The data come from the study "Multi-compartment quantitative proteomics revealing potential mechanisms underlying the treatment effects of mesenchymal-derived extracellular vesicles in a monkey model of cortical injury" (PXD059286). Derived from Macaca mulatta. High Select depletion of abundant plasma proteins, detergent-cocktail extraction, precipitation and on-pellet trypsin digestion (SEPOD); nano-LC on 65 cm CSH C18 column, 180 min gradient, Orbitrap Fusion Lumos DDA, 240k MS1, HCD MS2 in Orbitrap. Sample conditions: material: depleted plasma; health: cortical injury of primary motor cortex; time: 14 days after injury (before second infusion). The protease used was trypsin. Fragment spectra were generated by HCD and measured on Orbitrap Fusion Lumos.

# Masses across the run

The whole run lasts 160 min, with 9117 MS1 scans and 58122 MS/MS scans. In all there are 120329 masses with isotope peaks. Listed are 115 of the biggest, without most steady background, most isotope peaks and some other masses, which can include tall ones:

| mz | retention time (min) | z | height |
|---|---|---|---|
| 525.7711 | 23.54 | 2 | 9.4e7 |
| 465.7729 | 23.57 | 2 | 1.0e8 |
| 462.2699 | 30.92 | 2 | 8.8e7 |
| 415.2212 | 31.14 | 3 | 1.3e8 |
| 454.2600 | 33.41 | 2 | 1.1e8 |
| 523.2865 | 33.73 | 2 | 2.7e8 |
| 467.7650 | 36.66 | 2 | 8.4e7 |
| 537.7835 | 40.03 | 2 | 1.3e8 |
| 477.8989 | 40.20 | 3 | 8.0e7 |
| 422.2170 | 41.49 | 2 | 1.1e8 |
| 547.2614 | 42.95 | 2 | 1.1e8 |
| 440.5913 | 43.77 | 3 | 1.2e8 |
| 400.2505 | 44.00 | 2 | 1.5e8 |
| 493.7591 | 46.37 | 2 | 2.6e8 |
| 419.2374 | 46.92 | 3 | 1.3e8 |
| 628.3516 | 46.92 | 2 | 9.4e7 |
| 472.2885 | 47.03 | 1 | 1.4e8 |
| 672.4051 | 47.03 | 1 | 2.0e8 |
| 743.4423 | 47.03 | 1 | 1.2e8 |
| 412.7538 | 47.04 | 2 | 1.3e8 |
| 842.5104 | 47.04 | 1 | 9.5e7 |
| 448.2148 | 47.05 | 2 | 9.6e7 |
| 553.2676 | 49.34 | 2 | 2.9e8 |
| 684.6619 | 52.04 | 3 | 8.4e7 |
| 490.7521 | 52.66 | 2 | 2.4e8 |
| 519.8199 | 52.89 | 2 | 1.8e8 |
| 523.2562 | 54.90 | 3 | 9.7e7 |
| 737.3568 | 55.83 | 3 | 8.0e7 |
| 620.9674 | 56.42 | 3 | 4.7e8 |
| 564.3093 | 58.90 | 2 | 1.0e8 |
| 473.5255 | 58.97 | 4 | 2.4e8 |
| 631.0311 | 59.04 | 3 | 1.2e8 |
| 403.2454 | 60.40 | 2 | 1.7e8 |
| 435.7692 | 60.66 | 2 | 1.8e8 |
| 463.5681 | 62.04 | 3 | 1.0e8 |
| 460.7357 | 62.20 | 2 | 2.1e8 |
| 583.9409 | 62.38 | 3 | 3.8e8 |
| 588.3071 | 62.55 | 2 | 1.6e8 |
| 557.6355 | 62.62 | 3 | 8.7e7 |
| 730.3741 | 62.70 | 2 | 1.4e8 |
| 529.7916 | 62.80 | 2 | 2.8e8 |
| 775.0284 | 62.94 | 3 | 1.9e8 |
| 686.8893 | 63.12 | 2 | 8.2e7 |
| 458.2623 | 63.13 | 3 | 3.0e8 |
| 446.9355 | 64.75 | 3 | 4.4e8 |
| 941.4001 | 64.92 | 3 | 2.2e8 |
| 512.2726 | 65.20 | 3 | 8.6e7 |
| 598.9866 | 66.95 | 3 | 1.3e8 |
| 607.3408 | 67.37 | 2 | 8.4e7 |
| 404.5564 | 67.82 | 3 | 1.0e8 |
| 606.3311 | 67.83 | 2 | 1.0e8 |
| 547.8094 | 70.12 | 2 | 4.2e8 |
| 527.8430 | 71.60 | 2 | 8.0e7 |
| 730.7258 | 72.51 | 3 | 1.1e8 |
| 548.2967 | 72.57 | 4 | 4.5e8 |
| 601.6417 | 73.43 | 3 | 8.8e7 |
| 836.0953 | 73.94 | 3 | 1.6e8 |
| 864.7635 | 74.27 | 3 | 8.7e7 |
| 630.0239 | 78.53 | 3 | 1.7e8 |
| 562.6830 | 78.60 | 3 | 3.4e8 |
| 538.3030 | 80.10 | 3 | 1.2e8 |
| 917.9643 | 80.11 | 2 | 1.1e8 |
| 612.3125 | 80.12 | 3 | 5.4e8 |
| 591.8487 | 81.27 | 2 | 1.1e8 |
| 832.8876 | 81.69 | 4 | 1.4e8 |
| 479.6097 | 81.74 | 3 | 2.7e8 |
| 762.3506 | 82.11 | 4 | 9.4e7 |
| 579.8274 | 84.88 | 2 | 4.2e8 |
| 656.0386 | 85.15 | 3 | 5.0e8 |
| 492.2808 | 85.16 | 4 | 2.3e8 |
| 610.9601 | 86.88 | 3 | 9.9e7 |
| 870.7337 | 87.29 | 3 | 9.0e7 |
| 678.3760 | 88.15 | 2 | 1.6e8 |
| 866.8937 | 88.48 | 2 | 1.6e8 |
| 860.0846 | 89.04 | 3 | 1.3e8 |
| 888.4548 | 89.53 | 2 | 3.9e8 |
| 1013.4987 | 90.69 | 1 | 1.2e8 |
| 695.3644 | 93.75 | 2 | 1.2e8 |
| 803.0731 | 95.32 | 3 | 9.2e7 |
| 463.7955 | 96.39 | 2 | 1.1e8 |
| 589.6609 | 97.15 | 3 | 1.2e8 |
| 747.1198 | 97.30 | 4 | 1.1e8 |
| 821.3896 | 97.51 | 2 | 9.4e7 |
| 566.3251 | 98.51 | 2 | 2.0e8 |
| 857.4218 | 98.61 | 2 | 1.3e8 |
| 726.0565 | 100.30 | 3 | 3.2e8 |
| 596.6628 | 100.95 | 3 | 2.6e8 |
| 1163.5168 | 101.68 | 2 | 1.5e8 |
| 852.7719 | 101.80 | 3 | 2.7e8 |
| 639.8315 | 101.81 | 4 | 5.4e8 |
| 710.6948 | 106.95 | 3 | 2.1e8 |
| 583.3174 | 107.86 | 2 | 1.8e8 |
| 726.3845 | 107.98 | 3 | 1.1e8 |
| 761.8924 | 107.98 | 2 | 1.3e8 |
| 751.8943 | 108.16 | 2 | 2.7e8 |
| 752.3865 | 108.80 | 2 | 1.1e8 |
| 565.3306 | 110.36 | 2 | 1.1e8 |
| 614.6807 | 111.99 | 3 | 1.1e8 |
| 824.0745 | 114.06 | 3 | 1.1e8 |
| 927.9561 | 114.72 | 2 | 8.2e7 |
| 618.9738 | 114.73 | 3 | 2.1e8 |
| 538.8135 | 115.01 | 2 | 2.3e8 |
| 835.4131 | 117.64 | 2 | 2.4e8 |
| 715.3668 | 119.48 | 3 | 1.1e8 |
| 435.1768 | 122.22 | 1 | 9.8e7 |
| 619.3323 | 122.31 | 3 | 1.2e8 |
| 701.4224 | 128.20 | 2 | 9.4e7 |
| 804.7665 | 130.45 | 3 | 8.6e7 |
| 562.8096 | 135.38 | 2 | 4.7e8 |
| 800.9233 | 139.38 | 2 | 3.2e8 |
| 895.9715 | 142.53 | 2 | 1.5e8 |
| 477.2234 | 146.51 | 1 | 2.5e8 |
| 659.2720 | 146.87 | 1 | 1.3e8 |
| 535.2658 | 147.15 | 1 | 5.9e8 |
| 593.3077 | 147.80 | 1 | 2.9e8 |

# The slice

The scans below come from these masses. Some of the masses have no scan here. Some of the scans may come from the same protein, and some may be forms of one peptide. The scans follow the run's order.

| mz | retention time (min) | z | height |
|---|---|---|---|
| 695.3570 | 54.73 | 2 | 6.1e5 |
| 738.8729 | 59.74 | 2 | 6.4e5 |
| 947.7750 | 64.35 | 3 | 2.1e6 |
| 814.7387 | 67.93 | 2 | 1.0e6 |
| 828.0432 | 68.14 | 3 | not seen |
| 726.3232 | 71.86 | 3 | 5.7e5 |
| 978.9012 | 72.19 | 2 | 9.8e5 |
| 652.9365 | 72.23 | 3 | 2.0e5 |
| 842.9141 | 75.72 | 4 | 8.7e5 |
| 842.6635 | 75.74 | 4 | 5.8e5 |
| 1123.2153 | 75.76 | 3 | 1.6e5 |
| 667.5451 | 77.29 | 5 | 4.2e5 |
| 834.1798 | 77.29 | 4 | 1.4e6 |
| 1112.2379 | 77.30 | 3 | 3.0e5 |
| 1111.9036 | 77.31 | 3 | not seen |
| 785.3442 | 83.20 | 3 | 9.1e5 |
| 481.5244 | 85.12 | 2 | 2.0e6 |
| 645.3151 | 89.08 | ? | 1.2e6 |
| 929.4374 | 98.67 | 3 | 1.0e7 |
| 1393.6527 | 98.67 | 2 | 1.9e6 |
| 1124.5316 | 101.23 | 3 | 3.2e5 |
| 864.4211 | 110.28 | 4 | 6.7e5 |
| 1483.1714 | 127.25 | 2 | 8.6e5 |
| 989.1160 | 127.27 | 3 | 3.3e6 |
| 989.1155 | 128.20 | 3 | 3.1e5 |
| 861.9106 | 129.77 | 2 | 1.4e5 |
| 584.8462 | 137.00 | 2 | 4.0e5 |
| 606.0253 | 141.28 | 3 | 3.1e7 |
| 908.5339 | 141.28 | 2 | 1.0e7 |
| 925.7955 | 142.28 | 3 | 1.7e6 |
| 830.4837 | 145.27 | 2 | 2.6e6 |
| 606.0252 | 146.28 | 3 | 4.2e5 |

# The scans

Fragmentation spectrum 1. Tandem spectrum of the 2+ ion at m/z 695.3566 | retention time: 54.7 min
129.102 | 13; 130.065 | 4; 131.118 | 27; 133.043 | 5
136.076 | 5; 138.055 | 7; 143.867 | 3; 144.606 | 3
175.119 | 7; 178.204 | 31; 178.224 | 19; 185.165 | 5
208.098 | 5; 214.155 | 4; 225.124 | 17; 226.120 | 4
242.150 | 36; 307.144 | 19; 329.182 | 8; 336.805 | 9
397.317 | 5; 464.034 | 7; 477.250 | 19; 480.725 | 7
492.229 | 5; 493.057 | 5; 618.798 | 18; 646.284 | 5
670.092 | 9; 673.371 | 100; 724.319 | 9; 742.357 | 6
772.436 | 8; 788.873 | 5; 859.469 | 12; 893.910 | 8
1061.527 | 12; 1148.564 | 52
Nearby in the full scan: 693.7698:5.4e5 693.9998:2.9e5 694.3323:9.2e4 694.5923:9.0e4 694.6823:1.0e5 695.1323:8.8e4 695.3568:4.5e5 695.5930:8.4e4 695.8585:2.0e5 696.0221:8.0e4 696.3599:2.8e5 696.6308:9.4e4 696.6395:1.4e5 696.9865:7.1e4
Best candidate: LQSSDSVPVGLC[Carbamidomethyl]K - 0.99
Assigned peaks: y1-H2O (129.102); immonium C(cam) (133.043); a2 (214.155); b2-NH3 (225.124); b2 (242.150); y2 (307.144); b3 (329.182); y4 (477.250); y6 (673.371); y7 (772.436); y8 (859.469); y10 (1061.527); y11 (1148.564)

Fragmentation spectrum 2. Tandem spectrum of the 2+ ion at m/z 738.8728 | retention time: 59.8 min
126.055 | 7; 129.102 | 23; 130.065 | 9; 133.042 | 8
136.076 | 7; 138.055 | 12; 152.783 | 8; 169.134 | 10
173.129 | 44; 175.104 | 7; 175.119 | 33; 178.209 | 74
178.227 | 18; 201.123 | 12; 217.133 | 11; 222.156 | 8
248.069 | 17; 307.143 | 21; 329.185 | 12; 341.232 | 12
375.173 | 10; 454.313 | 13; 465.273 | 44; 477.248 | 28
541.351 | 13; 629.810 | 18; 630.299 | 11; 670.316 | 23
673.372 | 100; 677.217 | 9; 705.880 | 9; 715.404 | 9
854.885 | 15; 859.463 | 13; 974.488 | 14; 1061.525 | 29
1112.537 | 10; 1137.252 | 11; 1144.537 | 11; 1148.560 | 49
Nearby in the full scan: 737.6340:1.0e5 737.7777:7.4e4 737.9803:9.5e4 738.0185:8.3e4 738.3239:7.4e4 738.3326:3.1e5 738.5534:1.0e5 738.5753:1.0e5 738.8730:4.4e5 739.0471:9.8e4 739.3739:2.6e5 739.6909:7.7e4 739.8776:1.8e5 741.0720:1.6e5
Against scan 1, the neutral mass is about 87.03 Da heavier. Shared peaks include that scan's y2, y4, y6, y8, y10 and y11. Shifted by that mass: scan 1's b2 to 329.185 (b3 here).
Best candidate: SLQSSDSVPVGLC[Carbamidomethyl]K - 0.99
Assigned peaks: y1-H2O (129.102); immonium C(cam) (133.042); a2 (173.129); b2 (201.123); y2 (307.143); b3 (329.185); y4 (477.248); y12-H2O^2 (629.810); y12-NH3^2 (630.299); y6 (673.372); y8 (859.463); y9 (974.488); y10 (1061.525); y11 (1148.560)

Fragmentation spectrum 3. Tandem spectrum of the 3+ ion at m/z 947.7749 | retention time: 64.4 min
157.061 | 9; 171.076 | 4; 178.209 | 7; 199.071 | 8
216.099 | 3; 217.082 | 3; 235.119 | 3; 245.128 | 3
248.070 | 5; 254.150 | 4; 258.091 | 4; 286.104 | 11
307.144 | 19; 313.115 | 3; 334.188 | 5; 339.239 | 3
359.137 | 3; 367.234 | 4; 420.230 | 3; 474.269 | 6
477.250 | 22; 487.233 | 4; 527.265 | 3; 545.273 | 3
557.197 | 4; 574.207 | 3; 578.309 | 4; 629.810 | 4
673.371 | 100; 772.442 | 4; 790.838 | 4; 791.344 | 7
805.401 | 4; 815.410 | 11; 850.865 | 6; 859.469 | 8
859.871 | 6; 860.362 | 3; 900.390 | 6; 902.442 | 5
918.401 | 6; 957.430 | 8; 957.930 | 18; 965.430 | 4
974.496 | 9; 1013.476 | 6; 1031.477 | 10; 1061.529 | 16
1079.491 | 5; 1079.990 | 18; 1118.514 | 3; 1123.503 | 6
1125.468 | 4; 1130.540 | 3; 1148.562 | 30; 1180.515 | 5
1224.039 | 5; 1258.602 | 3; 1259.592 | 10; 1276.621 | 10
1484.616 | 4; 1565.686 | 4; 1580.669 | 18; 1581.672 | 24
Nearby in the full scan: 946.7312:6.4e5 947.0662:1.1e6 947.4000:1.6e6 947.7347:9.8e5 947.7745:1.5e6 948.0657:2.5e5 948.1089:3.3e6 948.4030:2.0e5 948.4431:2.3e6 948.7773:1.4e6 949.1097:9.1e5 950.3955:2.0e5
Against scan 2, this peptide measures about 1364.57 Da heavier. Recurring here: scan 2's y2, y4, y6, y8, y9, y10 and y11. Shifted by that mass: that scan's b2 to 1565.686 (b14 here).
Best candidate: ESPC[Carbamidomethyl]TKSQISSC[Carbamidomethyl]SLQSSDSVPVGLC[Carbamidomethyl]K - 0.99
Assigned peaks: b2-H2O (199.071); SQ internal (216.099); b2 (217.082); SC[Carbamidomethyl] internal (248.070); PVG internal (254.150); PC[Carbamidomethyl] internal (258.091); y2 (307.144); PC[Carbamidomethyl]T internal (359.137); PVGL internal (367.234); y3 (420.230); y4 (477.250); PC[Carbamidomethyl]TK internal (487.233); PVGLC[Carbamidomethyl] internal (527.265); b5-H2O (557.197); y12-H2O^2 (629.810); y6 (673.371); y7 (772.442); y8 (859.469); b8-H2O (900.390); b8 (918.401); y9 (974.496); b9-H2O (1013.476); b9 (1031.477); y10 (1061.529); b10 (1118.514); y11-H2O (1130.540); y11 (1148.562); y12-H2O (1258.602); y12-NH3 (1259.592); y12 (1276.621); b14 (1565.686)

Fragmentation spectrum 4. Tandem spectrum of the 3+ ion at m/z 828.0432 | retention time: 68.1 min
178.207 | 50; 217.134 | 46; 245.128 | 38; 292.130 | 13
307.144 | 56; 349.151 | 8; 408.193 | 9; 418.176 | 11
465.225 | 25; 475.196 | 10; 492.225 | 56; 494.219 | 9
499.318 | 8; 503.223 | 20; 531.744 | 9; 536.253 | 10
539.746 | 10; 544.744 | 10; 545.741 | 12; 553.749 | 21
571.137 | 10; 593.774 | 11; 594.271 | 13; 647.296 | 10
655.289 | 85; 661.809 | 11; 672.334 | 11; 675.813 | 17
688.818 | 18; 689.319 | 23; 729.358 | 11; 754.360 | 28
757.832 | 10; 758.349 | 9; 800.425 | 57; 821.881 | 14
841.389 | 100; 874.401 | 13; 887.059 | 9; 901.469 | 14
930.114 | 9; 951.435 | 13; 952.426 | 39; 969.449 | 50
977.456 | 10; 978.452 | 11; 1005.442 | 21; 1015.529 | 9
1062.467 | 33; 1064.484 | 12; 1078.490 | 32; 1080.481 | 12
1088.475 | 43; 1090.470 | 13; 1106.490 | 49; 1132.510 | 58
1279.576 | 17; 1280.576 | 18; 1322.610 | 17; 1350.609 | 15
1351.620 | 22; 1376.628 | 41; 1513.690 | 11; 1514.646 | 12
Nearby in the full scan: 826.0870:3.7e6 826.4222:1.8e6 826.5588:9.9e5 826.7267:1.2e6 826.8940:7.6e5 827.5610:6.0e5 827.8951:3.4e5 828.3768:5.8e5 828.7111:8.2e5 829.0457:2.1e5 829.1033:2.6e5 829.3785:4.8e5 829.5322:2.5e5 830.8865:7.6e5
Best candidate: KAWRDC[Carbamidomethyl]GMTPFYQSVYGQC[Carbamidomethyl]K - 0.99
Assigned peaks: PF-CO internal (217.134); PF internal (245.128); YQ internal (292.130); y2 (307.144); YGQ internal (349.151); PFY internal (408.193); y3-NH3 (418.176); y4-NH3 (475.196); y4 (492.225); b8-H2O^2 (494.219); b8^2 (503.223); PFYQ internal (536.253); b9-H2O^2 (544.744); b9^2 (553.749); y5 (655.289); b11^2 (675.813); y11^2 (688.818); y11^2+i (689.319); y6 (754.360); y7 (841.389); b7 (874.401); y8-H2O (951.435); y8-NH3 (952.426); y8 (969.449); b8 (1005.442); a9 (1078.490); b9 (1106.490); y9 (1132.510); y10 (1279.576); y10+i (1280.576); a11 (1322.610); b11 (1350.609); b11+i (1351.620); y11 (1376.628); b12 (1513.690)

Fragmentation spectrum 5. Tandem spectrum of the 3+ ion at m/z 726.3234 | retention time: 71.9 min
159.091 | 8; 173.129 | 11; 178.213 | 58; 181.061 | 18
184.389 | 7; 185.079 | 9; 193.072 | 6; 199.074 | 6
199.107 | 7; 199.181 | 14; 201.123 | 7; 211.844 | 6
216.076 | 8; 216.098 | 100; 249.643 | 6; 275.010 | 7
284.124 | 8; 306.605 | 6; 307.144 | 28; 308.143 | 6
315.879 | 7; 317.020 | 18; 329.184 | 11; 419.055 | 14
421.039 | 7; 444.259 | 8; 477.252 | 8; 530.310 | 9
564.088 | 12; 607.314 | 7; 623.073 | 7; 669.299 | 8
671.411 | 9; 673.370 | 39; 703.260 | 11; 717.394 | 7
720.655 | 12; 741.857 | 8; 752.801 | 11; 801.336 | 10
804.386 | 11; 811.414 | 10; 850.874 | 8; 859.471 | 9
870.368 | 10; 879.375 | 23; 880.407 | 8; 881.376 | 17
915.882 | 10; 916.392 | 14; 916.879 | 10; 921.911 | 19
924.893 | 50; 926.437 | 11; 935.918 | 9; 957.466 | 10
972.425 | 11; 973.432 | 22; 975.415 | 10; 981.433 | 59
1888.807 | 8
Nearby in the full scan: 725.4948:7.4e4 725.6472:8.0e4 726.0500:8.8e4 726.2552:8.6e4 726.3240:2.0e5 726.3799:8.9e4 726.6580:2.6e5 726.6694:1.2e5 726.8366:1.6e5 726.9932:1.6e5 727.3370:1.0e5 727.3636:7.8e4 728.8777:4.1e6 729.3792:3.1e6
Best candidate: SQISSC[Carbamidomethyl]SLQSSDSVPVGLC[Carbamidomethyl]K with a calcium ion in place of two protons (+37.947 Da); the site is not settled - 0.40 / something unlisted - 0.60
Assigned peaks: IS-CO internal (173.129); b2-NH3 (199.074); IS internal (201.123); b2 (216.098); y2 (307.144); b3 (329.184); y4 (477.252); y6 (673.370); y8 (859.471); y16^2 (881.376); y17-H2O^2 (915.882); y17-H2O^2+i (916.392); y17^2 (924.893); y18-H2O^2 (972.425); b9-H2O (973.432); y18^2 (981.433)

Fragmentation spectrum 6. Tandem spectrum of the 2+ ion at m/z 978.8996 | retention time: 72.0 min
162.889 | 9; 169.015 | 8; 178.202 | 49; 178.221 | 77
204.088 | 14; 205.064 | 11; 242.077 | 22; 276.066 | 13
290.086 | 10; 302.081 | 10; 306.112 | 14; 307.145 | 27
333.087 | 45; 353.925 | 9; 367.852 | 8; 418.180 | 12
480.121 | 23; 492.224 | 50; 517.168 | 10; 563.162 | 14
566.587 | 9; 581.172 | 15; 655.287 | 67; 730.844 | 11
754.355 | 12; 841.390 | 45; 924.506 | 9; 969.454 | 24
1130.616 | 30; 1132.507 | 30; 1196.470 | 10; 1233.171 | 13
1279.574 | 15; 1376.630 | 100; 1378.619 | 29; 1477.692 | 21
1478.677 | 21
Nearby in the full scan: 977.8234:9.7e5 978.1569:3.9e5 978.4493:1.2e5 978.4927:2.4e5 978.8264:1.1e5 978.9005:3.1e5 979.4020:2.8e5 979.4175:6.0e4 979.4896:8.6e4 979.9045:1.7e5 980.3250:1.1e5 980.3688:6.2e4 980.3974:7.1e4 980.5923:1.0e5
Compared with scan 4, the neutral mass is about 525.32 Da lighter. Shared peaks include that scan's y4, y5, y6, y7, y8, y9, y10 and y11. Shifted by that mass: scan 4's b8 to 480.121 (b4 here), b9 to 581.172 (b5 here).
Best candidate: DC[Carbamidomethyl]GM[Oxidation]TPFYQSVYGQC[Carbamidomethyl]K - 0.99
Assigned peaks: GM[Oxidation] internal (205.064); b2 (276.066); GM[Oxidation]T internal (306.112); y2 (307.145); b3 (333.087); y3-NH3 (418.180); b4 (480.121); y4 (492.224); b5-CH4SO (517.168); b5-H2O (563.162); b5 (581.172); y5 (655.287); y6 (754.355); y7 (841.390); y8 (969.454); y9 (1132.507); y10 (1279.574); y11 (1376.630); y12 (1477.692)

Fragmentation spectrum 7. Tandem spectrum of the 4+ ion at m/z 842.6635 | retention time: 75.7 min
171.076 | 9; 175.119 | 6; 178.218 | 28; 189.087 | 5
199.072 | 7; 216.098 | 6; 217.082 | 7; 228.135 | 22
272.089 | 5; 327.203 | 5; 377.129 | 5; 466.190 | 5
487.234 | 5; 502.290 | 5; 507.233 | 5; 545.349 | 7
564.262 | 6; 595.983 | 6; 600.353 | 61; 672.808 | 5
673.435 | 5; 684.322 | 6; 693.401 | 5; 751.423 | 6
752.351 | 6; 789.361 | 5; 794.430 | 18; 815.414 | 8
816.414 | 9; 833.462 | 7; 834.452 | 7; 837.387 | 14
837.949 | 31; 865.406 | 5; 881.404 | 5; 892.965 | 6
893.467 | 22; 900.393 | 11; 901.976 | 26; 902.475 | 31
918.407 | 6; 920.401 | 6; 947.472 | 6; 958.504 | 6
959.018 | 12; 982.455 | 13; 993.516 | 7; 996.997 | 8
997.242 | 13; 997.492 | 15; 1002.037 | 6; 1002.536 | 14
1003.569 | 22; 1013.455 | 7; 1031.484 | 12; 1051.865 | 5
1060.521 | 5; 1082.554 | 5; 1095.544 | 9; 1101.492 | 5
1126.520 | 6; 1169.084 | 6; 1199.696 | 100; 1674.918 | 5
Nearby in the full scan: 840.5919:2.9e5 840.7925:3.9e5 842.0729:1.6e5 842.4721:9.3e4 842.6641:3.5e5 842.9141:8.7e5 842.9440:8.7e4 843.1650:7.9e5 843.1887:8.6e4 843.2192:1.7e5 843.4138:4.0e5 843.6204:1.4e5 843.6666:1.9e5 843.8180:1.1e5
Relative to scan 3, the neutral mass is about 526.32 Da heavier. Recurring here: scan 3's b2, b8 and b9. Shifted by that mass: that scan's y2 to 833.462 (y7 here), y4 to 1003.569 (y9 here), y6 to 1199.696 (y11 here).
Best candidate: ESPC[Carbamidomethyl]TKSQISSC[Carbamidomethyl]SLQSSDSVPVGLC[Carbamidomethyl]KGSLIR - 0.99
Assigned peaks: y1 (175.119); a2 (189.087); b2-H2O (199.072); SQ internal (216.098); b2 (217.082); SSDS internal (377.129); PC[Carbamidomethyl]TK internal (487.234); y9^2 (502.290); b9-H2O^2 (507.233); y5 (545.349); y11^2 (600.353); y6 (673.435); y13^2 (693.401); y15^2 (794.430); y7 (833.462); y16^2 (837.949); y17-H2O^2 (892.965); y17-NH3^2 (893.467); b8-H2O (900.393); y17^2 (901.976); y17^2+i (902.475); b8 (918.407); y18^2 (958.504); y19-NH3^2 (993.516); y19^2 (1002.037); y19^2+i (1002.536); y9 (1003.569); b9 (1031.484); b10-NH3 (1101.492); y22^2 (1169.084); y11 (1199.696)

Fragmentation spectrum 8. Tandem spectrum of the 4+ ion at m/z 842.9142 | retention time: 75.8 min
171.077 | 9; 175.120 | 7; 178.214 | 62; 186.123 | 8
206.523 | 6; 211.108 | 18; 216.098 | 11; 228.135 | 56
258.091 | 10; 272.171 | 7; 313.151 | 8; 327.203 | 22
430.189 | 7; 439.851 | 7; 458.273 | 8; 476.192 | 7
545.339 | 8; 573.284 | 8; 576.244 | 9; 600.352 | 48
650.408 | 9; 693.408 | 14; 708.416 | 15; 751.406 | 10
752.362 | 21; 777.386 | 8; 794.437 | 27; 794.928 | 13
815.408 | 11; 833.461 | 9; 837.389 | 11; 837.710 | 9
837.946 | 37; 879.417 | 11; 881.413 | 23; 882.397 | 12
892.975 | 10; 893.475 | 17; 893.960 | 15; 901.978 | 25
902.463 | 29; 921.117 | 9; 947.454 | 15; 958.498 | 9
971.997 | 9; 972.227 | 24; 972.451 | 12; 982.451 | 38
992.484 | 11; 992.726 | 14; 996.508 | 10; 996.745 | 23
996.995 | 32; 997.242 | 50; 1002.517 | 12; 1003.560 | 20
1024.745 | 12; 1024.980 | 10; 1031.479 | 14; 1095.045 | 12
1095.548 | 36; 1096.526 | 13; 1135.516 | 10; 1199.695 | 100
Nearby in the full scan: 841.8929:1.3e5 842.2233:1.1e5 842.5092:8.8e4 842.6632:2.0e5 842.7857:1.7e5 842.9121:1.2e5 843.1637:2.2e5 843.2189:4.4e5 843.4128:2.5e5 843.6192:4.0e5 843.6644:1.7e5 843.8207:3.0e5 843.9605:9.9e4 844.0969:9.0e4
Best candidate: ESPC[Carbamidomethyl]TKSQISSC[Carbamidomethyl]SLQSSDSVPVGLC[Carbamidomethyl]KGSLIR at M+1 - 0.90
Assigned peaks: y1 (175.120); y5 (545.339); y11^2 (600.352); y13^2 (693.408); y15^2 (794.437); y7 (833.461); y16^2 (837.946); b16-NH3^2 (882.397); y17-H2O^2 (892.975); y17-NH3^2 (893.475); y17^2 (901.978); y9 (1003.560); b9 (1031.479); y11 (1199.695)

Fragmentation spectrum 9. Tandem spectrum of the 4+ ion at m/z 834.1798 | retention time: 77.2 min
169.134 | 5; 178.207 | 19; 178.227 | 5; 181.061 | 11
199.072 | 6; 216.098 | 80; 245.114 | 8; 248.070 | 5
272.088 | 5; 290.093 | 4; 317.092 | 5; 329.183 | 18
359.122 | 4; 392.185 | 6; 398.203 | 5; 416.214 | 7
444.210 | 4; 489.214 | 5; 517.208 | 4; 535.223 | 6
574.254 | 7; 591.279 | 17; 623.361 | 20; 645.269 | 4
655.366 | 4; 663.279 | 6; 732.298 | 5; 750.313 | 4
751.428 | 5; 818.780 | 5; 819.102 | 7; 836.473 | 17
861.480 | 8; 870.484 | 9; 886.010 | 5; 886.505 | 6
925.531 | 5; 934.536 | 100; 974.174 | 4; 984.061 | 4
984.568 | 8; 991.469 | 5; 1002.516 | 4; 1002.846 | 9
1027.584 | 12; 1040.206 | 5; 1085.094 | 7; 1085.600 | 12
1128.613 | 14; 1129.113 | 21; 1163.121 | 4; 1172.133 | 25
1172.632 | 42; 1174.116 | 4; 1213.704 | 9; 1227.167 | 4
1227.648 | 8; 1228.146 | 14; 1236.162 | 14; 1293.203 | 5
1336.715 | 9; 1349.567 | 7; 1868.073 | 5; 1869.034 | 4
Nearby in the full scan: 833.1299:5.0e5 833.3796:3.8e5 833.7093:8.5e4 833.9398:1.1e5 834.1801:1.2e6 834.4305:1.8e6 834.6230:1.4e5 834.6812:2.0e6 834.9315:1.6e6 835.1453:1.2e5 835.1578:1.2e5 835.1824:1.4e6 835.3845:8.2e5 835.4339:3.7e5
Best candidate: SQISSC[Carbamidomethyl]SLQSSDSVPVGLC[Carbamidomethyl]KGSLIRKPWEK - 0.99
Assigned peaks: b2-NH3 (199.072); b2 (216.098); SC[Carbamidomethyl] internal (248.070); b3 (329.183); b4-H2O (398.203); b4 (416.214); C[Carbamidomethyl]SLQ internal (489.214); y16^3 (623.361); b6-H2O (645.269); PVGLC[Carbamidomethyl]K internal (655.366); b6 (663.279); b7-H2O (732.298); b7 (750.313); y12^2 (751.428); y14^2 (836.473); y15^2 (886.010); y15^2+i (886.505); y16-H2O^2 (925.531); y16^2 (934.536); y17^2 (984.061); y17^2+i (984.568); y27^3 (1002.516); y27^3+i (1002.846); y18^2 (1027.584); y28^3 (1040.206); y19^2 (1085.094); y19^2+i (1085.600); y20^2 (1128.613); y20^2+i (1129.113); y21-H2O^2 (1163.121); y21^2 (1172.133); y21^2+i (1172.632); y10 (1213.704); y22-H2O^2 (1227.167); y22-NH3^2 (1227.648); y22-NH3^2+i (1228.146); y22^2 (1236.162); b13-H2O (1349.567); y16 (1868.073)

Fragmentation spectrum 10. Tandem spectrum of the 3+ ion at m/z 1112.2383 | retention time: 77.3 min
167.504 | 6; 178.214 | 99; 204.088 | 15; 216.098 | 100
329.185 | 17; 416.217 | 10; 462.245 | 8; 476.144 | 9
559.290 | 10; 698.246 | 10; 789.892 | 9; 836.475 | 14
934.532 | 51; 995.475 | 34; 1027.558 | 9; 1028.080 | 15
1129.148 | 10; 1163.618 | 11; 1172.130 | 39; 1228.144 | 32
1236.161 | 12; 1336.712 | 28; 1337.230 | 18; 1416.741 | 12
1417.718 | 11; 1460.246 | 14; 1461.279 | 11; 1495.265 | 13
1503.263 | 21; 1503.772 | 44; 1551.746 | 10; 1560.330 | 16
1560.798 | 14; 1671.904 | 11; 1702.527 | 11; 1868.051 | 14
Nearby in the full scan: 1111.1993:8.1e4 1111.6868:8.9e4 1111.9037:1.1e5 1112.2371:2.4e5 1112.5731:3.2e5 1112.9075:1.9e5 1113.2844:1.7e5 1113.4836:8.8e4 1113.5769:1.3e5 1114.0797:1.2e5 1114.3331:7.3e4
Best candidate: SQISSC[Carbamidomethyl]SLQSSDSVPVGLC[Carbamidomethyl]KGSLIRKPWEK at M+1 - 0.85 / something unlisted - 0.15
Assigned peaks: b2 (216.098); b3 (329.185); b4 (416.217); y4 (559.290); y14^2 (836.475); y16^2 (934.532); y21-NH3^2 (1163.618); y21^2 (1172.130); y22^2 (1236.161); y27^2 (1503.263); y27^2+i (1503.772); y16 (1868.051)

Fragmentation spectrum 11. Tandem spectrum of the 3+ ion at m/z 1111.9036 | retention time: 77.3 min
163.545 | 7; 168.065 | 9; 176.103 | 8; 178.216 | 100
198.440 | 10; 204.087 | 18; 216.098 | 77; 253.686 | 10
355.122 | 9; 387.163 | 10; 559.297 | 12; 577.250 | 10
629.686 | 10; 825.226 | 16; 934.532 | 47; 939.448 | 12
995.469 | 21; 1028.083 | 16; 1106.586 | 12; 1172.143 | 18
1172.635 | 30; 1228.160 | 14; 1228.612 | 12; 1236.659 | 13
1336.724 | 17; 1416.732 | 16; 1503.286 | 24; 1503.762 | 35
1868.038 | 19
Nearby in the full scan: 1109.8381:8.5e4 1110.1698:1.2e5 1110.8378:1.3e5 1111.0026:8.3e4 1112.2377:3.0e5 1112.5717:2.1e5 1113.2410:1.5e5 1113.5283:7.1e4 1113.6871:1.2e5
The same neutral mass as scan 9, in a different charge state and at about the same time. The peaks in common include scan 9's b2, y16, y16^2 and y21^2.
Best candidate: SQISSC[Carbamidomethyl]SLQSSDSVPVGLC[Carbamidomethyl]KGSLIRKPWEK - 0.60 / something unlisted - 0.40
Assigned peaks: b2 (216.098); y4 (559.297); y16^2 (934.532); y21^2 (1172.143); y21^2+i (1172.635); y27^2 (1503.286); y16 (1868.038)

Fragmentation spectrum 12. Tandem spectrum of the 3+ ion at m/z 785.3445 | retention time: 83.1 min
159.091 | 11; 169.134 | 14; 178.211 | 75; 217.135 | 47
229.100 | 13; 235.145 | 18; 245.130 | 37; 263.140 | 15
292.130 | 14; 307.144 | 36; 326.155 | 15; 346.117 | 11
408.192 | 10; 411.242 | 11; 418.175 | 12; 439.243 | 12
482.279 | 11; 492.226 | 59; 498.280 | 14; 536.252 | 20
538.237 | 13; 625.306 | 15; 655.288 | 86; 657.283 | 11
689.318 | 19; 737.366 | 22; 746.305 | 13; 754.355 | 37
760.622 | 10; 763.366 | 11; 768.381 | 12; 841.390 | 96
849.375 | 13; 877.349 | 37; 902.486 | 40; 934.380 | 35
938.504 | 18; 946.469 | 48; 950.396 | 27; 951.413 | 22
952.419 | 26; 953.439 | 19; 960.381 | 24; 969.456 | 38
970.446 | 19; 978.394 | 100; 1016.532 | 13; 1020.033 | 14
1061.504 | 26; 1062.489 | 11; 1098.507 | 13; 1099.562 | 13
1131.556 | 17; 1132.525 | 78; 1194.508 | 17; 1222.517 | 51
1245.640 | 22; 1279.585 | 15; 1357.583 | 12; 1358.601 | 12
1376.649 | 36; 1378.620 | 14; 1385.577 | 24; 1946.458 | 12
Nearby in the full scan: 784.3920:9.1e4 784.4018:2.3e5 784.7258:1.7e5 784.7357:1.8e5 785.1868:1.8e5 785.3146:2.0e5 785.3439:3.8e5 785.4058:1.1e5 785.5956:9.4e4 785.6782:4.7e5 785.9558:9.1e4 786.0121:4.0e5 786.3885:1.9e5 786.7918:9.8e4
Compared with scan 4, this peptide measures about 128.10 Da lighter. Recurring here: scan 4's y4, y5, y6, y7, y8, y9, y10 and y11. Shifted by that mass: scan 4's b7 to 746.305 (b6 here), b8 to 877.349 (b7 here), b9 to 978.394 (b8 here), b11 to 1222.517 (b10 here), b12 to 1385.577 (b11 here).
Best candidate: AWRDC[Carbamidomethyl]GMTPFYQSVYGQC[Carbamidomethyl]K - 0.99
Assigned peaks: immonium W (159.091); PF-CO internal (217.135); VY-CO internal (235.145); PF internal (245.130); VY internal (263.140); YQ internal (292.130); y2 (307.144); GQC[Carbamidomethyl] internal (346.117); PFY internal (408.192); y3-NH3 (418.175); y4 (492.226); PFYQ internal (536.252); y5 (655.288); b6 (746.305); y6 (754.355); y7 (841.390); b7 (877.349); a8 (950.396); b16-H2O^2 (951.413); y8-NH3 (952.419); b8-H2O (960.381); y8 (969.456); b8 (978.394); y9 (1132.525); b10 (1222.517); y10 (1279.585); a11 (1357.583); y11 (1376.649); b11 (1385.577)

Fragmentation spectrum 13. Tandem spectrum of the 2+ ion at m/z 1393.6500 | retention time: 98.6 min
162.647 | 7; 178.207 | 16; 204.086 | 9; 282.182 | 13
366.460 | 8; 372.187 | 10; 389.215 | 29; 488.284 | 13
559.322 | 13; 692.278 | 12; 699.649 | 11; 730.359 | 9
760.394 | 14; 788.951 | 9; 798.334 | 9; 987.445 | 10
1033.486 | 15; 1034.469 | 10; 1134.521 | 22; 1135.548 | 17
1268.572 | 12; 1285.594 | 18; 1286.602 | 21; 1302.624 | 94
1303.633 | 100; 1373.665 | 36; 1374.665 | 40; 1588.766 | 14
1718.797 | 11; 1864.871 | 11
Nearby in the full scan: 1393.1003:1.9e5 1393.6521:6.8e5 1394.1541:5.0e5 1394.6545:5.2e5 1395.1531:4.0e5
Best candidate: LVSVTC[Carbamidomethyl]DFFESQAPATGSENSAVNQK - 0.90
Assigned peaks: b3-H2O (282.182); y3-NH3 (372.187); y3 (389.215); y4 (488.284); y5 (559.322); y7 (760.394); y10 (1033.486); y11 (1134.521); b11 (1285.594); b11+i (1286.602); y13 (1302.624); y13+i (1303.633); y14 (1373.665); y14+i (1374.665); y16 (1588.766); y18 (1864.871)

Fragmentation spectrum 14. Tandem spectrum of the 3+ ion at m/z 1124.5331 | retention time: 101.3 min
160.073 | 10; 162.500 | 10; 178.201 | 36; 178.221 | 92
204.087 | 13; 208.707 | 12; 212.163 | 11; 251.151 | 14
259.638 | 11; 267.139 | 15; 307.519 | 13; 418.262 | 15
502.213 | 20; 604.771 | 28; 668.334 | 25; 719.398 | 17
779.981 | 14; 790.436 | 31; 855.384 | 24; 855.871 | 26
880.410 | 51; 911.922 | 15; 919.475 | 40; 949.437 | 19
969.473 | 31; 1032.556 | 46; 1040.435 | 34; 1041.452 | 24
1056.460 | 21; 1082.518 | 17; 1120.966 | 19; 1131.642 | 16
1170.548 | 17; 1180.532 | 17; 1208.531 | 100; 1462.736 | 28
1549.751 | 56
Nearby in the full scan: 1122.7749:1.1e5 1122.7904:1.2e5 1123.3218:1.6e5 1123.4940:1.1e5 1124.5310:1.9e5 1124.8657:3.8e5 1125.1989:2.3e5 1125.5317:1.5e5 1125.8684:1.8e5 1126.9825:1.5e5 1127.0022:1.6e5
Best candidate: IHRTC[Carbamidomethyl]PDC[Carbamidomethyl]PAPTSTDLSSDEVLEAATESLAK - 0.99
Assigned peaks: b2 (251.151); y4 (418.262); PTSTD internal (502.213); b10^2 (604.771); b5 (668.334); y7 (719.398); y8 (790.436); b15^2 (855.384); b7 (880.410); b16^2 (911.922); y9 (919.475); y10 (1032.556); b8 (1040.435); b19^2 (1056.460); y21^2 (1082.518); b20^2 (1120.966); y11 (1131.642); a10 (1180.532); b10 (1208.531); y14 (1462.736); y15 (1549.751)

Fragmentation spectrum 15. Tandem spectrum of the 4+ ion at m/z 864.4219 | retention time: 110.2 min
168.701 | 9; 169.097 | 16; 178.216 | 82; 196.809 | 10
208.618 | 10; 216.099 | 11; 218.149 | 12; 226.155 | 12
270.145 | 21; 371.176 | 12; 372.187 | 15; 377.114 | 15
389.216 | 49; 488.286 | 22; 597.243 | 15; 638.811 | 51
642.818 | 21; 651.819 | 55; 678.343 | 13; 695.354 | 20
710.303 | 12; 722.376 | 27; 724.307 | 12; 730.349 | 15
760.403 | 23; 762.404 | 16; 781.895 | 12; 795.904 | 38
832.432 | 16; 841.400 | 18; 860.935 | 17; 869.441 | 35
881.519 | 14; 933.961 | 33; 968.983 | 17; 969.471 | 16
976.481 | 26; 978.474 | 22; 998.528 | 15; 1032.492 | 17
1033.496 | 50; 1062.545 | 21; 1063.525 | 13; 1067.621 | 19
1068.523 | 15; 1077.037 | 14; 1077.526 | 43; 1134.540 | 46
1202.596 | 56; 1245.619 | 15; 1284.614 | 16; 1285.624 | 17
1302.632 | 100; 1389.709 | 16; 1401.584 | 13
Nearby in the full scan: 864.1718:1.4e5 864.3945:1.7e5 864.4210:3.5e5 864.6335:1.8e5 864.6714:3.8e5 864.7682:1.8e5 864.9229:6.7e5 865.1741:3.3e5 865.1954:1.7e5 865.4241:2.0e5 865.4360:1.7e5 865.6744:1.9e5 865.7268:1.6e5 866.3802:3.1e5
Against scan 13, this peptide measures about 668.37 Da heavier. Recurring here: that scan's y3, y4, y7, y10, y11 and y13.
Best candidate: KPWEKLVSVTC[Carbamidomethyl]DFFESQAPATGSENSAVNQK - 0.90
Assigned peaks: AP internal (169.097); SQ internal (216.099); b2 (226.155); PAT internal (270.145); y3-NH3 (372.187); TC[Carbamidomethyl]D internal (377.114); y3 (389.216); y4 (488.286); y13-H2O^2 (642.818); y13^2 (651.819); b12^2 (722.376); y7 (760.403); b13^2 (795.904); b14-NH3^2 (860.935); b14^2 (869.441); b7 (881.519); b15^2 (933.961); y9 (976.481); b17-H2O^2 (1032.492); y10 (1033.496); b9 (1067.621); b18-NH3^2 (1068.523); b18^2 (1077.037); y11 (1134.540); b21-H2O^2 (1202.596); y13-H2O (1284.614); y13-H2O+i (1285.624); y13 (1302.632)

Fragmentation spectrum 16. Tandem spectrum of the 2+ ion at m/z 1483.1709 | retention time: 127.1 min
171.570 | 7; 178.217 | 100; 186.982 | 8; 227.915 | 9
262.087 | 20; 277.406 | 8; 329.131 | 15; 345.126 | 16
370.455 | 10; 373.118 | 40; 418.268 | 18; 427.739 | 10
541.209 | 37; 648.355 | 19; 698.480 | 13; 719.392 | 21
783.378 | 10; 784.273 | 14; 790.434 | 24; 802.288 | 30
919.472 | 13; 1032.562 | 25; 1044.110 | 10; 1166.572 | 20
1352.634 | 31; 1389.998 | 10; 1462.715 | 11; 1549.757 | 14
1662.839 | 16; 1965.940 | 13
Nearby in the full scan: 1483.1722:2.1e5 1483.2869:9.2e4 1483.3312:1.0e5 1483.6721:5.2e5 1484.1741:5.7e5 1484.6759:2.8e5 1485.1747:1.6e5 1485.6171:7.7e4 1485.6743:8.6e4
Relative to scan 14, this peptide measures about 406.25 Da lighter. Recurring here: scan 14's y4, y7, y8, y9, y10, y14 and y15. Shifted by that mass: scan 14's b5 to 262.087 (b2 here), b10 to 802.288 (b7 here).
Best candidate: TC[Carbamidomethyl]PDC[Carbamidomethyl]PAPTSTDLSSDEVLEAATESLAK - 0.90
Assigned peaks: b2 (262.087); C[Carbamidomethyl]PD internal (373.118); y4 (418.268); PDC[Carbamidomethyl]PA internal (541.209); y6 (648.355); y7 (719.392); b7-H2O (784.273); y8 (790.434); b7 (802.288); y9 (919.472); y10 (1032.562); y23^2 (1166.572); y26^2 (1352.634); y14 (1462.715); y15 (1549.757); y16 (1662.839); y19 (1965.940)

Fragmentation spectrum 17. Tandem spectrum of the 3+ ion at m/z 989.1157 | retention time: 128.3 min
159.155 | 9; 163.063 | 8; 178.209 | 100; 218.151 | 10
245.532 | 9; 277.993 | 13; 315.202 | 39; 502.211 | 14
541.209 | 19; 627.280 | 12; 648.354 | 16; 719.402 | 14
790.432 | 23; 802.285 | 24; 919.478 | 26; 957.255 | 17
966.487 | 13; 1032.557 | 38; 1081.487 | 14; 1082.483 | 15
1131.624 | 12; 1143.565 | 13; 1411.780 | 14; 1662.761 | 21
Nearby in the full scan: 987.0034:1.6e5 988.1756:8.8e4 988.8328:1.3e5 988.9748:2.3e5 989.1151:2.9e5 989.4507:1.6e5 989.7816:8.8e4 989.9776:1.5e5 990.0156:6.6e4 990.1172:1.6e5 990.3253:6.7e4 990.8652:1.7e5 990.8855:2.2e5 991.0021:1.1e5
The same neutral mass as scan 16, in a different charge state. The peaks in common include that scan's b7, y6, y7, y8, y9 and y10.
Best candidate: TC[Carbamidomethyl]PDC[Carbamidomethyl]PAPTSTDLSSDEVLEAATESLAK - 0.90
Assigned peaks: y2 (218.151); PTSTD internal (502.211); PDC[Carbamidomethyl]PA internal (541.209); y6 (648.354); y7 (719.402); y8 (790.432); b7 (802.285); y9 (919.478); y10 (1032.557); y11 (1131.624)

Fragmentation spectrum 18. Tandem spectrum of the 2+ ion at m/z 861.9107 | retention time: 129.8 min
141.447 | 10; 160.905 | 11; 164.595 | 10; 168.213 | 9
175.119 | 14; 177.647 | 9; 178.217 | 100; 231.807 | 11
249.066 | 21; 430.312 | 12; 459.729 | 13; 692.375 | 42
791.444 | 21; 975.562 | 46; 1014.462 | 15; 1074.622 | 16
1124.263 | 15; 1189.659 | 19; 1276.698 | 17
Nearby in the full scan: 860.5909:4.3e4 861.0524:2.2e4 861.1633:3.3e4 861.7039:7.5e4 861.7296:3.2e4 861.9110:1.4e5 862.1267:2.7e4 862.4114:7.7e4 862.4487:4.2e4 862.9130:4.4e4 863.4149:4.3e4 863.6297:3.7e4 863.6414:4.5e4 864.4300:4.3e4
Best candidate: GC[Carbamidomethyl]NDSDVLAVADFALR - 0.90
Assigned peaks: y1 (175.119); y6 (692.375); y7 (791.444); y9 (975.562); y10 (1074.622); y11 (1189.659); y12 (1276.698)

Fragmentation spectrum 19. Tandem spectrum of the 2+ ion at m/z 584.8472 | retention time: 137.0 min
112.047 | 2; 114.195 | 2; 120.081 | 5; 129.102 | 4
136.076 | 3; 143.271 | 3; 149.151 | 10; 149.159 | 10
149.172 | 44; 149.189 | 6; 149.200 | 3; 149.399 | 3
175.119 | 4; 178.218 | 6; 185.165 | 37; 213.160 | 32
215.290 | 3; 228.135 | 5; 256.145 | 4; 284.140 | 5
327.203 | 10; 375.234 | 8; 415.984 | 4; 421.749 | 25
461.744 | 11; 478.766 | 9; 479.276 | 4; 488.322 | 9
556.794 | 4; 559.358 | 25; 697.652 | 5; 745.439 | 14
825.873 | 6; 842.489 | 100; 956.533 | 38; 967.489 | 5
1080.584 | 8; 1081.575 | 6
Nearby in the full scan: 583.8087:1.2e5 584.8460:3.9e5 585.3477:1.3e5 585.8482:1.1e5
Best candidate: VLNPWALLSR - 0.99
Assigned peaks: y1 (175.119); a2 (185.165); b2 (213.160); LN internal (228.135); PW-CO internal (256.145); PW internal (284.140); b3 (327.203); y3 (375.234); y7^2 (421.749); y8^2 (478.766); y4 (488.322); y5 (559.358); y6 (745.439); y7 (842.489); y8 (956.533)

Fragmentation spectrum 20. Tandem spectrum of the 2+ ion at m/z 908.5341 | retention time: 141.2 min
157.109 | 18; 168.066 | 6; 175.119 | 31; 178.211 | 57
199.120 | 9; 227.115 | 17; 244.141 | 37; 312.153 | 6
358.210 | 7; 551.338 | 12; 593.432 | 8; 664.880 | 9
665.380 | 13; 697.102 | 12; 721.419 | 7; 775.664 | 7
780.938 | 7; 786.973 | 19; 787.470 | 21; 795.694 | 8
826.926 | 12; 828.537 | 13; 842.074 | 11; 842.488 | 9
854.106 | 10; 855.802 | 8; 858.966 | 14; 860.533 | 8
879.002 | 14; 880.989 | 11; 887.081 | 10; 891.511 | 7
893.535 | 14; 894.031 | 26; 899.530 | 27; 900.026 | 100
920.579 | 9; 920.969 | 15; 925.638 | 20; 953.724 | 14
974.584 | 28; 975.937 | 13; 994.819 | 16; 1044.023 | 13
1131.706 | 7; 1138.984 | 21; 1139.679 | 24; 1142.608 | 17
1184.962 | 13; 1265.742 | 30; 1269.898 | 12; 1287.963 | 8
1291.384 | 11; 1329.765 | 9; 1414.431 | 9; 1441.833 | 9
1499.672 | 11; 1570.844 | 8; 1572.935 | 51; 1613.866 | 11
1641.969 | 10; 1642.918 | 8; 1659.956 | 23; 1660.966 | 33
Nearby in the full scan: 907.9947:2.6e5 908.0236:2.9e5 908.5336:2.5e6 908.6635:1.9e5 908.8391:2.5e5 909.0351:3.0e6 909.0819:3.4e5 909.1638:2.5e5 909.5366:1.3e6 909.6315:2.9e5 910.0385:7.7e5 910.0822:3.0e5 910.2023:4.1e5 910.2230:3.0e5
Compared with scan 19, this peptide measures about 647.37 Da heavier. Shared peaks include that scan's y1 and y7. Shifted by that mass: scan 19's b2 to 860.533 (b8 here), b3 to 974.584 (b9 here).
Best candidate: RSPPLPVLNPWALLSR - 0.99
Assigned peaks: y1-H2O (157.109); y1 (175.119); b2-NH3 (227.115); b2 (244.141); y3-NH3 (358.210); b5 (551.338); b12^2 (664.880); b12^2+i (665.380); b13^2 (721.419); y14^2 (786.973); y14^2+i (787.470); y7 (842.488); b8 (860.533); parent-H2O^2 (899.530); parent-NH3^2 (900.026); b9 (974.584); y11 (1265.742); b13 (1441.833); y14 (1572.935); b15 (1641.969); y15-NH3 (1642.918); y15 (1659.956); y15+i (1660.966)

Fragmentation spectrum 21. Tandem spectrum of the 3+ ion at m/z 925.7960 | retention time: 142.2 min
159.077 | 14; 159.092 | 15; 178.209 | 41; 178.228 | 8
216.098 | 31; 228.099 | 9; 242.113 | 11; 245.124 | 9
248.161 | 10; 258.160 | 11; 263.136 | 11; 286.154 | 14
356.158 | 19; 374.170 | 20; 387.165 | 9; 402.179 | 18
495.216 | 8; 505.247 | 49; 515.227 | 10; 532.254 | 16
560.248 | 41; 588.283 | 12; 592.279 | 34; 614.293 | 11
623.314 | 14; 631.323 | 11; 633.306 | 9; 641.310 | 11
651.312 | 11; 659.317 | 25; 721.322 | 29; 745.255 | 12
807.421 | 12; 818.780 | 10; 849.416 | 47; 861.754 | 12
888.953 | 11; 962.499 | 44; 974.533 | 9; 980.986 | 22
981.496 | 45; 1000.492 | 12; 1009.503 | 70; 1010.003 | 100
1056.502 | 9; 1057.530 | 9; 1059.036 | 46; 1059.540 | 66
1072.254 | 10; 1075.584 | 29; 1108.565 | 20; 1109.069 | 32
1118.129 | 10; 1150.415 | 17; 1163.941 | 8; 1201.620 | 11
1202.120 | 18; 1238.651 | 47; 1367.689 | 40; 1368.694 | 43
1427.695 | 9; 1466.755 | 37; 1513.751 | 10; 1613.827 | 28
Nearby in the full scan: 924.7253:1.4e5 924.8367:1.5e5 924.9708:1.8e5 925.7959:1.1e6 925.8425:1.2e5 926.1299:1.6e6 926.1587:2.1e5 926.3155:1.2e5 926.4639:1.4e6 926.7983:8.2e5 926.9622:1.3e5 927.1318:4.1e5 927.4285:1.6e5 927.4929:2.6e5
Best candidate: ASSQWVVGPSYFVEYLIKESPC[Carbamidomethyl]TK - 0.99
Assigned peaks: b2 (159.077); immonium W (159.092); SQ internal (216.098); b3-H2O (228.099); GPS internal (242.113); y2 (248.161); WV-CO internal (258.160); WV internal (286.154); b4-H2O (356.158); b4 (374.170); SQW internal (402.179); y4 (505.247); a5 (532.254); b5 (560.248); y5 (592.279); a6 (631.323); b6-H2O (641.310); b6 (659.317); y6 (721.322); y13^2 (807.421); y7 (849.416); y14^2 (888.953); y8 (962.499); y16^2 (980.986); b10-H2O (981.496); y17-H2O^2 (1000.492); y17^2 (1009.503); y17^2+i (1010.003); y18^2 (1059.036); y18^2+i (1059.540); y9 (1075.584); y19^2 (1108.565); y19^2+i (1109.069); y20^2 (1201.620); y20^2+i (1202.120); y10 (1238.651); y11 (1367.689); y11+i (1368.694); y12 (1466.755); y13 (1613.827)

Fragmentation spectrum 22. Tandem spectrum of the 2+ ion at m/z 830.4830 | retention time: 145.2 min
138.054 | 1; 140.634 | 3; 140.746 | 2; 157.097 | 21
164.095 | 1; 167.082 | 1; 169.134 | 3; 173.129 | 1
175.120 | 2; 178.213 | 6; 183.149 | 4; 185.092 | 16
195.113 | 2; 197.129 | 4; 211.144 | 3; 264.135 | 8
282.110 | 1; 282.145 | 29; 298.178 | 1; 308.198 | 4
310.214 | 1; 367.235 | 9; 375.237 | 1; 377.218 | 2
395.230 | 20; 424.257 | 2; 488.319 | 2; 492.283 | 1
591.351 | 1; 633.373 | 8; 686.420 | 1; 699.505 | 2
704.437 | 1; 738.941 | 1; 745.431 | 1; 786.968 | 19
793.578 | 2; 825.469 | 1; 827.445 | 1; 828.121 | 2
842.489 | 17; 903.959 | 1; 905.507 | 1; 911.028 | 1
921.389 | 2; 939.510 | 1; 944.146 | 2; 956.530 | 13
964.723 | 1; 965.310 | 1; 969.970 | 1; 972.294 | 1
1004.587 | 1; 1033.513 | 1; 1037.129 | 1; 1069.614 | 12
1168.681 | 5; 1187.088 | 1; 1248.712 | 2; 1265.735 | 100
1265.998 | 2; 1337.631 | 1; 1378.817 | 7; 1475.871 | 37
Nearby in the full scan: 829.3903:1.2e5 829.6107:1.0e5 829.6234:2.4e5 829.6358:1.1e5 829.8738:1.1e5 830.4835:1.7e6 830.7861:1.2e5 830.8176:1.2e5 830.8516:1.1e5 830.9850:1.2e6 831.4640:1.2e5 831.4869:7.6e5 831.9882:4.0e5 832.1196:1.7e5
Relative to scan 20, the neutral mass is about 156.10 Da lighter. Recurring here: scan 20's y1, y7, y11 and y14^2. Moved by the same mass: that scan's b5 to 395.230 (b4 here), b8 to 704.437 (b7 here).
Best candidate: SPPLPVLNPWALLSR - 0.99
Assigned peaks: a2 (157.097); b2-H2O (167.082); PV-CO internal (169.134); y1 (175.120); PL-CO internal (183.149); b2 (185.092); PP internal (195.113); PV internal (197.129); PL internal (211.144); b3-H2O (264.135); b3 (282.145); PPL internal (308.198); LPV internal (310.214); a4 (367.235); y3 (375.237); b4-H2O (377.218); b4 (395.230); PVLN internal (424.257); y4 (488.319); b5 (492.283); b6 (591.351); y11^2 (633.373); b7-H2O (686.420); b7 (704.437); y6 (745.431); y14^2 (786.968); y7-NH3 (825.469); y7 (842.489); y8-NH3 (939.510); y8 (956.530); y9 (1069.614); y10 (1168.681); y11-NH3 (1248.712); y11 (1265.735); y12 (1378.817); y13 (1475.871)

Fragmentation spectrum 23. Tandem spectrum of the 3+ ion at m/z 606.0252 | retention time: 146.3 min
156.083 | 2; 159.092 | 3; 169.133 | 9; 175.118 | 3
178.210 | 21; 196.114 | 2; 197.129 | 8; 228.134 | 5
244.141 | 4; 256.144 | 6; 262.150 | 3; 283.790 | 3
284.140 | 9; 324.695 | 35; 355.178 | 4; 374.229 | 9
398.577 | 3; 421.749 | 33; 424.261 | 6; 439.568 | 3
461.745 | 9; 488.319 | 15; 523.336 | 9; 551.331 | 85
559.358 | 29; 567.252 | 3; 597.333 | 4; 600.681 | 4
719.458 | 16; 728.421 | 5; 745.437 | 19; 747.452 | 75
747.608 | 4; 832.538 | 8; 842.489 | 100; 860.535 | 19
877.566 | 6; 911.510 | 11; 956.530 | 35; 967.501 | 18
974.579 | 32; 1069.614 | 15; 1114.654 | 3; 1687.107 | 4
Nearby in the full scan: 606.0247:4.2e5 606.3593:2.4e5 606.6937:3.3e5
Same neutral mass as scan 20, in a different charge state, but 5 min later. Shared peaks include scan 20's b2, b5, b8, b9, y1 and y7.
Best candidate: RSPPLPVLNPWALLSR - 0.99
Assigned peaks: immonium W (159.092); PV-CO internal (169.133); y1 (175.118); PV internal (197.129); LN internal (228.134); b2 (244.141); PW-CO internal (256.144); y2 (262.150); PW internal (284.140); b6^2 (324.695); PWA internal (355.178); b7^2 (374.229); y7^2 (421.749); y4 (488.319); a5 (523.336); b5 (551.331); y5 (559.358); a7 (719.458); y6 (745.437); b7 (747.452); a8 (832.538); y7 (842.489); b8 (860.535); y8 (956.530); b9 (974.579); y9 (1069.614)

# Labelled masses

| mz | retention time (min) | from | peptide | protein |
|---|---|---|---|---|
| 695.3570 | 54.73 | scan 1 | LQSSDSVPVGLC[Carbamidomethyl]K | Cystatin fetuin-B-type domain-containing protein (G7MJ29) |
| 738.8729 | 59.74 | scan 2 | SLQSSDSVPVGLC[Carbamidomethyl]K | Cystatin fetuin-B-type domain-containing protein (G7MJ29) |
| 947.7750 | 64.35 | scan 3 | ESPC[Carbamidomethyl]TKSQISSC[Carbamidomethyl]SLQSSDSVPVGLC[Carbamidomethyl]K | Cystatin fetuin-B-type domain-containing protein (G7MJ29) |
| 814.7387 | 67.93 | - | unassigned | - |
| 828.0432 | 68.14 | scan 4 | KAWRDC[Carbamidomethyl]GMTPFYQSVYGQC[Carbamidomethyl]K | Cystatin fetuin-B-type domain-containing protein (G7MJ29) |
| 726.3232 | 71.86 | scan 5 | SQISSC[Carbamidomethyl]SLQSSDSVPVGLC[Carbamidomethyl]K with a calcium ion in place of two protons (+37.947 Da); the site is not settled (only a guess) | Cystatin fetuin-B-type domain-containing protein (G7MJ29), if the peptide is right |
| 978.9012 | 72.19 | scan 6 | DC[Carbamidomethyl]GM[Oxidation]TPFYQSVYGQC[Carbamidomethyl]K | Cystatin fetuin-B-type domain-containing protein (G7MJ29) |
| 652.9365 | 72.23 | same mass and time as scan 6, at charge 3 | DC[Carbamidomethyl]GM[Oxidation]TPFYQSVYGQC[Carbamidomethyl]K | Cystatin fetuin-B-type domain-containing protein (G7MJ29) |
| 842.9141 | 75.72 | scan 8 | ESPC[Carbamidomethyl]TKSQISSC[Carbamidomethyl]SLQSSDSVPVGLC[Carbamidomethyl]KGSLIR at M+1 | Cystatin fetuin-B-type domain-containing protein (G7MJ29) |
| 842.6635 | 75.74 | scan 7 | ESPC[Carbamidomethyl]TKSQISSC[Carbamidomethyl]SLQSSDSVPVGLC[Carbamidomethyl]KGSLIR | Cystatin fetuin-B-type domain-containing protein (G7MJ29) |
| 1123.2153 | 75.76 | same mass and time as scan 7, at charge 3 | ESPC[Carbamidomethyl]TKSQISSC[Carbamidomethyl]SLQSSDSVPVGLC[Carbamidomethyl]KGSLIR | Cystatin fetuin-B-type domain-containing protein (G7MJ29) |
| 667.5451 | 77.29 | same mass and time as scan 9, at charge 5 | SQISSC[Carbamidomethyl]SLQSSDSVPVGLC[Carbamidomethyl]KGSLIRKPWEK | Cystatin fetuin-B-type domain-containing protein (G7MJ29) |
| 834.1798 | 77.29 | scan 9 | SQISSC[Carbamidomethyl]SLQSSDSVPVGLC[Carbamidomethyl]KGSLIRKPWEK | Cystatin fetuin-B-type domain-containing protein (G7MJ29) |
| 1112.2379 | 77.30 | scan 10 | SQISSC[Carbamidomethyl]SLQSSDSVPVGLC[Carbamidomethyl]KGSLIRKPWEK at M+1 | Cystatin fetuin-B-type domain-containing protein (G7MJ29) |
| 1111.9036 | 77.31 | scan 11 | SQISSC[Carbamidomethyl]SLQSSDSVPVGLC[Carbamidomethyl]KGSLIRKPWEK (uncertain) | Cystatin fetuin-B-type domain-containing protein (G7MJ29), if the peptide is right |
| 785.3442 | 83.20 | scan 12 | AWRDC[Carbamidomethyl]GMTPFYQSVYGQC[Carbamidomethyl]K | Cystatin fetuin-B-type domain-containing protein (G7MJ29) |
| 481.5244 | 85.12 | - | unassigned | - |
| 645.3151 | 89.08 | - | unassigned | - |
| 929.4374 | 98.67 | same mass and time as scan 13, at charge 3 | LVSVTC[Carbamidomethyl]DFFESQAPATGSENSAVNQK | Cystatin fetuin-B-type domain-containing protein (G7MJ29) |
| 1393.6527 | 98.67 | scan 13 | LVSVTC[Carbamidomethyl]DFFESQAPATGSENSAVNQK | Cystatin fetuin-B-type domain-containing protein (G7MJ29) |
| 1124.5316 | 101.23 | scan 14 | IHRTC[Carbamidomethyl]PDC[Carbamidomethyl]PAPTSTDLSSDEVLEAATESLAK | Cystatin fetuin-B-type domain-containing protein (G7MJ29) |
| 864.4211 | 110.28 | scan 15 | KPWEKLVSVTC[Carbamidomethyl]DFFESQAPATGSENSAVNQK | Cystatin fetuin-B-type domain-containing protein (G7MJ29) |
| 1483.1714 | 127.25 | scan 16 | TC[Carbamidomethyl]PDC[Carbamidomethyl]PAPTSTDLSSDEVLEAATESLAK | Cystatin fetuin-B-type domain-containing protein (G7MJ29) |
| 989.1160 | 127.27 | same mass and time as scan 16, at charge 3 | TC[Carbamidomethyl]PDC[Carbamidomethyl]PAPTSTDLSSDEVLEAATESLAK | Cystatin fetuin-B-type domain-containing protein (G7MJ29) |
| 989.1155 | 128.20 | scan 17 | TC[Carbamidomethyl]PDC[Carbamidomethyl]PAPTSTDLSSDEVLEAATESLAK | Cystatin fetuin-B-type domain-containing protein (G7MJ29) |
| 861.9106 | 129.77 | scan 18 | GC[Carbamidomethyl]NDSDVLAVADFALR | Cystatin fetuin-B-type domain-containing protein (G7MJ29) |
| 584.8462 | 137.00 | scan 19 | VLNPWALLSR | Cystatin fetuin-B-type domain-containing protein (G7MJ29) |
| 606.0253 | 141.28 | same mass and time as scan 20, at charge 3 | RSPPLPVLNPWALLSR | Cystatin fetuin-B-type domain-containing protein (G7MJ29) |
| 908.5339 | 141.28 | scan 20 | RSPPLPVLNPWALLSR | Cystatin fetuin-B-type domain-containing protein (G7MJ29) |
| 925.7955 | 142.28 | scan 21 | ASSQWVVGPSYFVEYLIKESPC[Carbamidomethyl]TK | Cystatin fetuin-B-type domain-containing protein (G7MJ29) |
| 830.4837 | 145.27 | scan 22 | SPPLPVLNPWALLSR | Cystatin fetuin-B-type domain-containing protein (G7MJ29) |
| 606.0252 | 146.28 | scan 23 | RSPPLPVLNPWALLSR | Cystatin fetuin-B-type domain-containing protein (G7MJ29) |

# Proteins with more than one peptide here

- Scans 1, 2, 3, 4, 6, 7, 8, 9, 10, 12, 13, 14, 15, 16, 17, 18, 19, 20, 21, 22 and 23: 17 peptides of Cystatin fetuin-B-type domain-containing protein (EGK_11810, G7MJ29). These scans cover residues 19-50, 99-118, 147-177 and 195-274 of its 382 residues. Scans 5 and 11 may belong here too.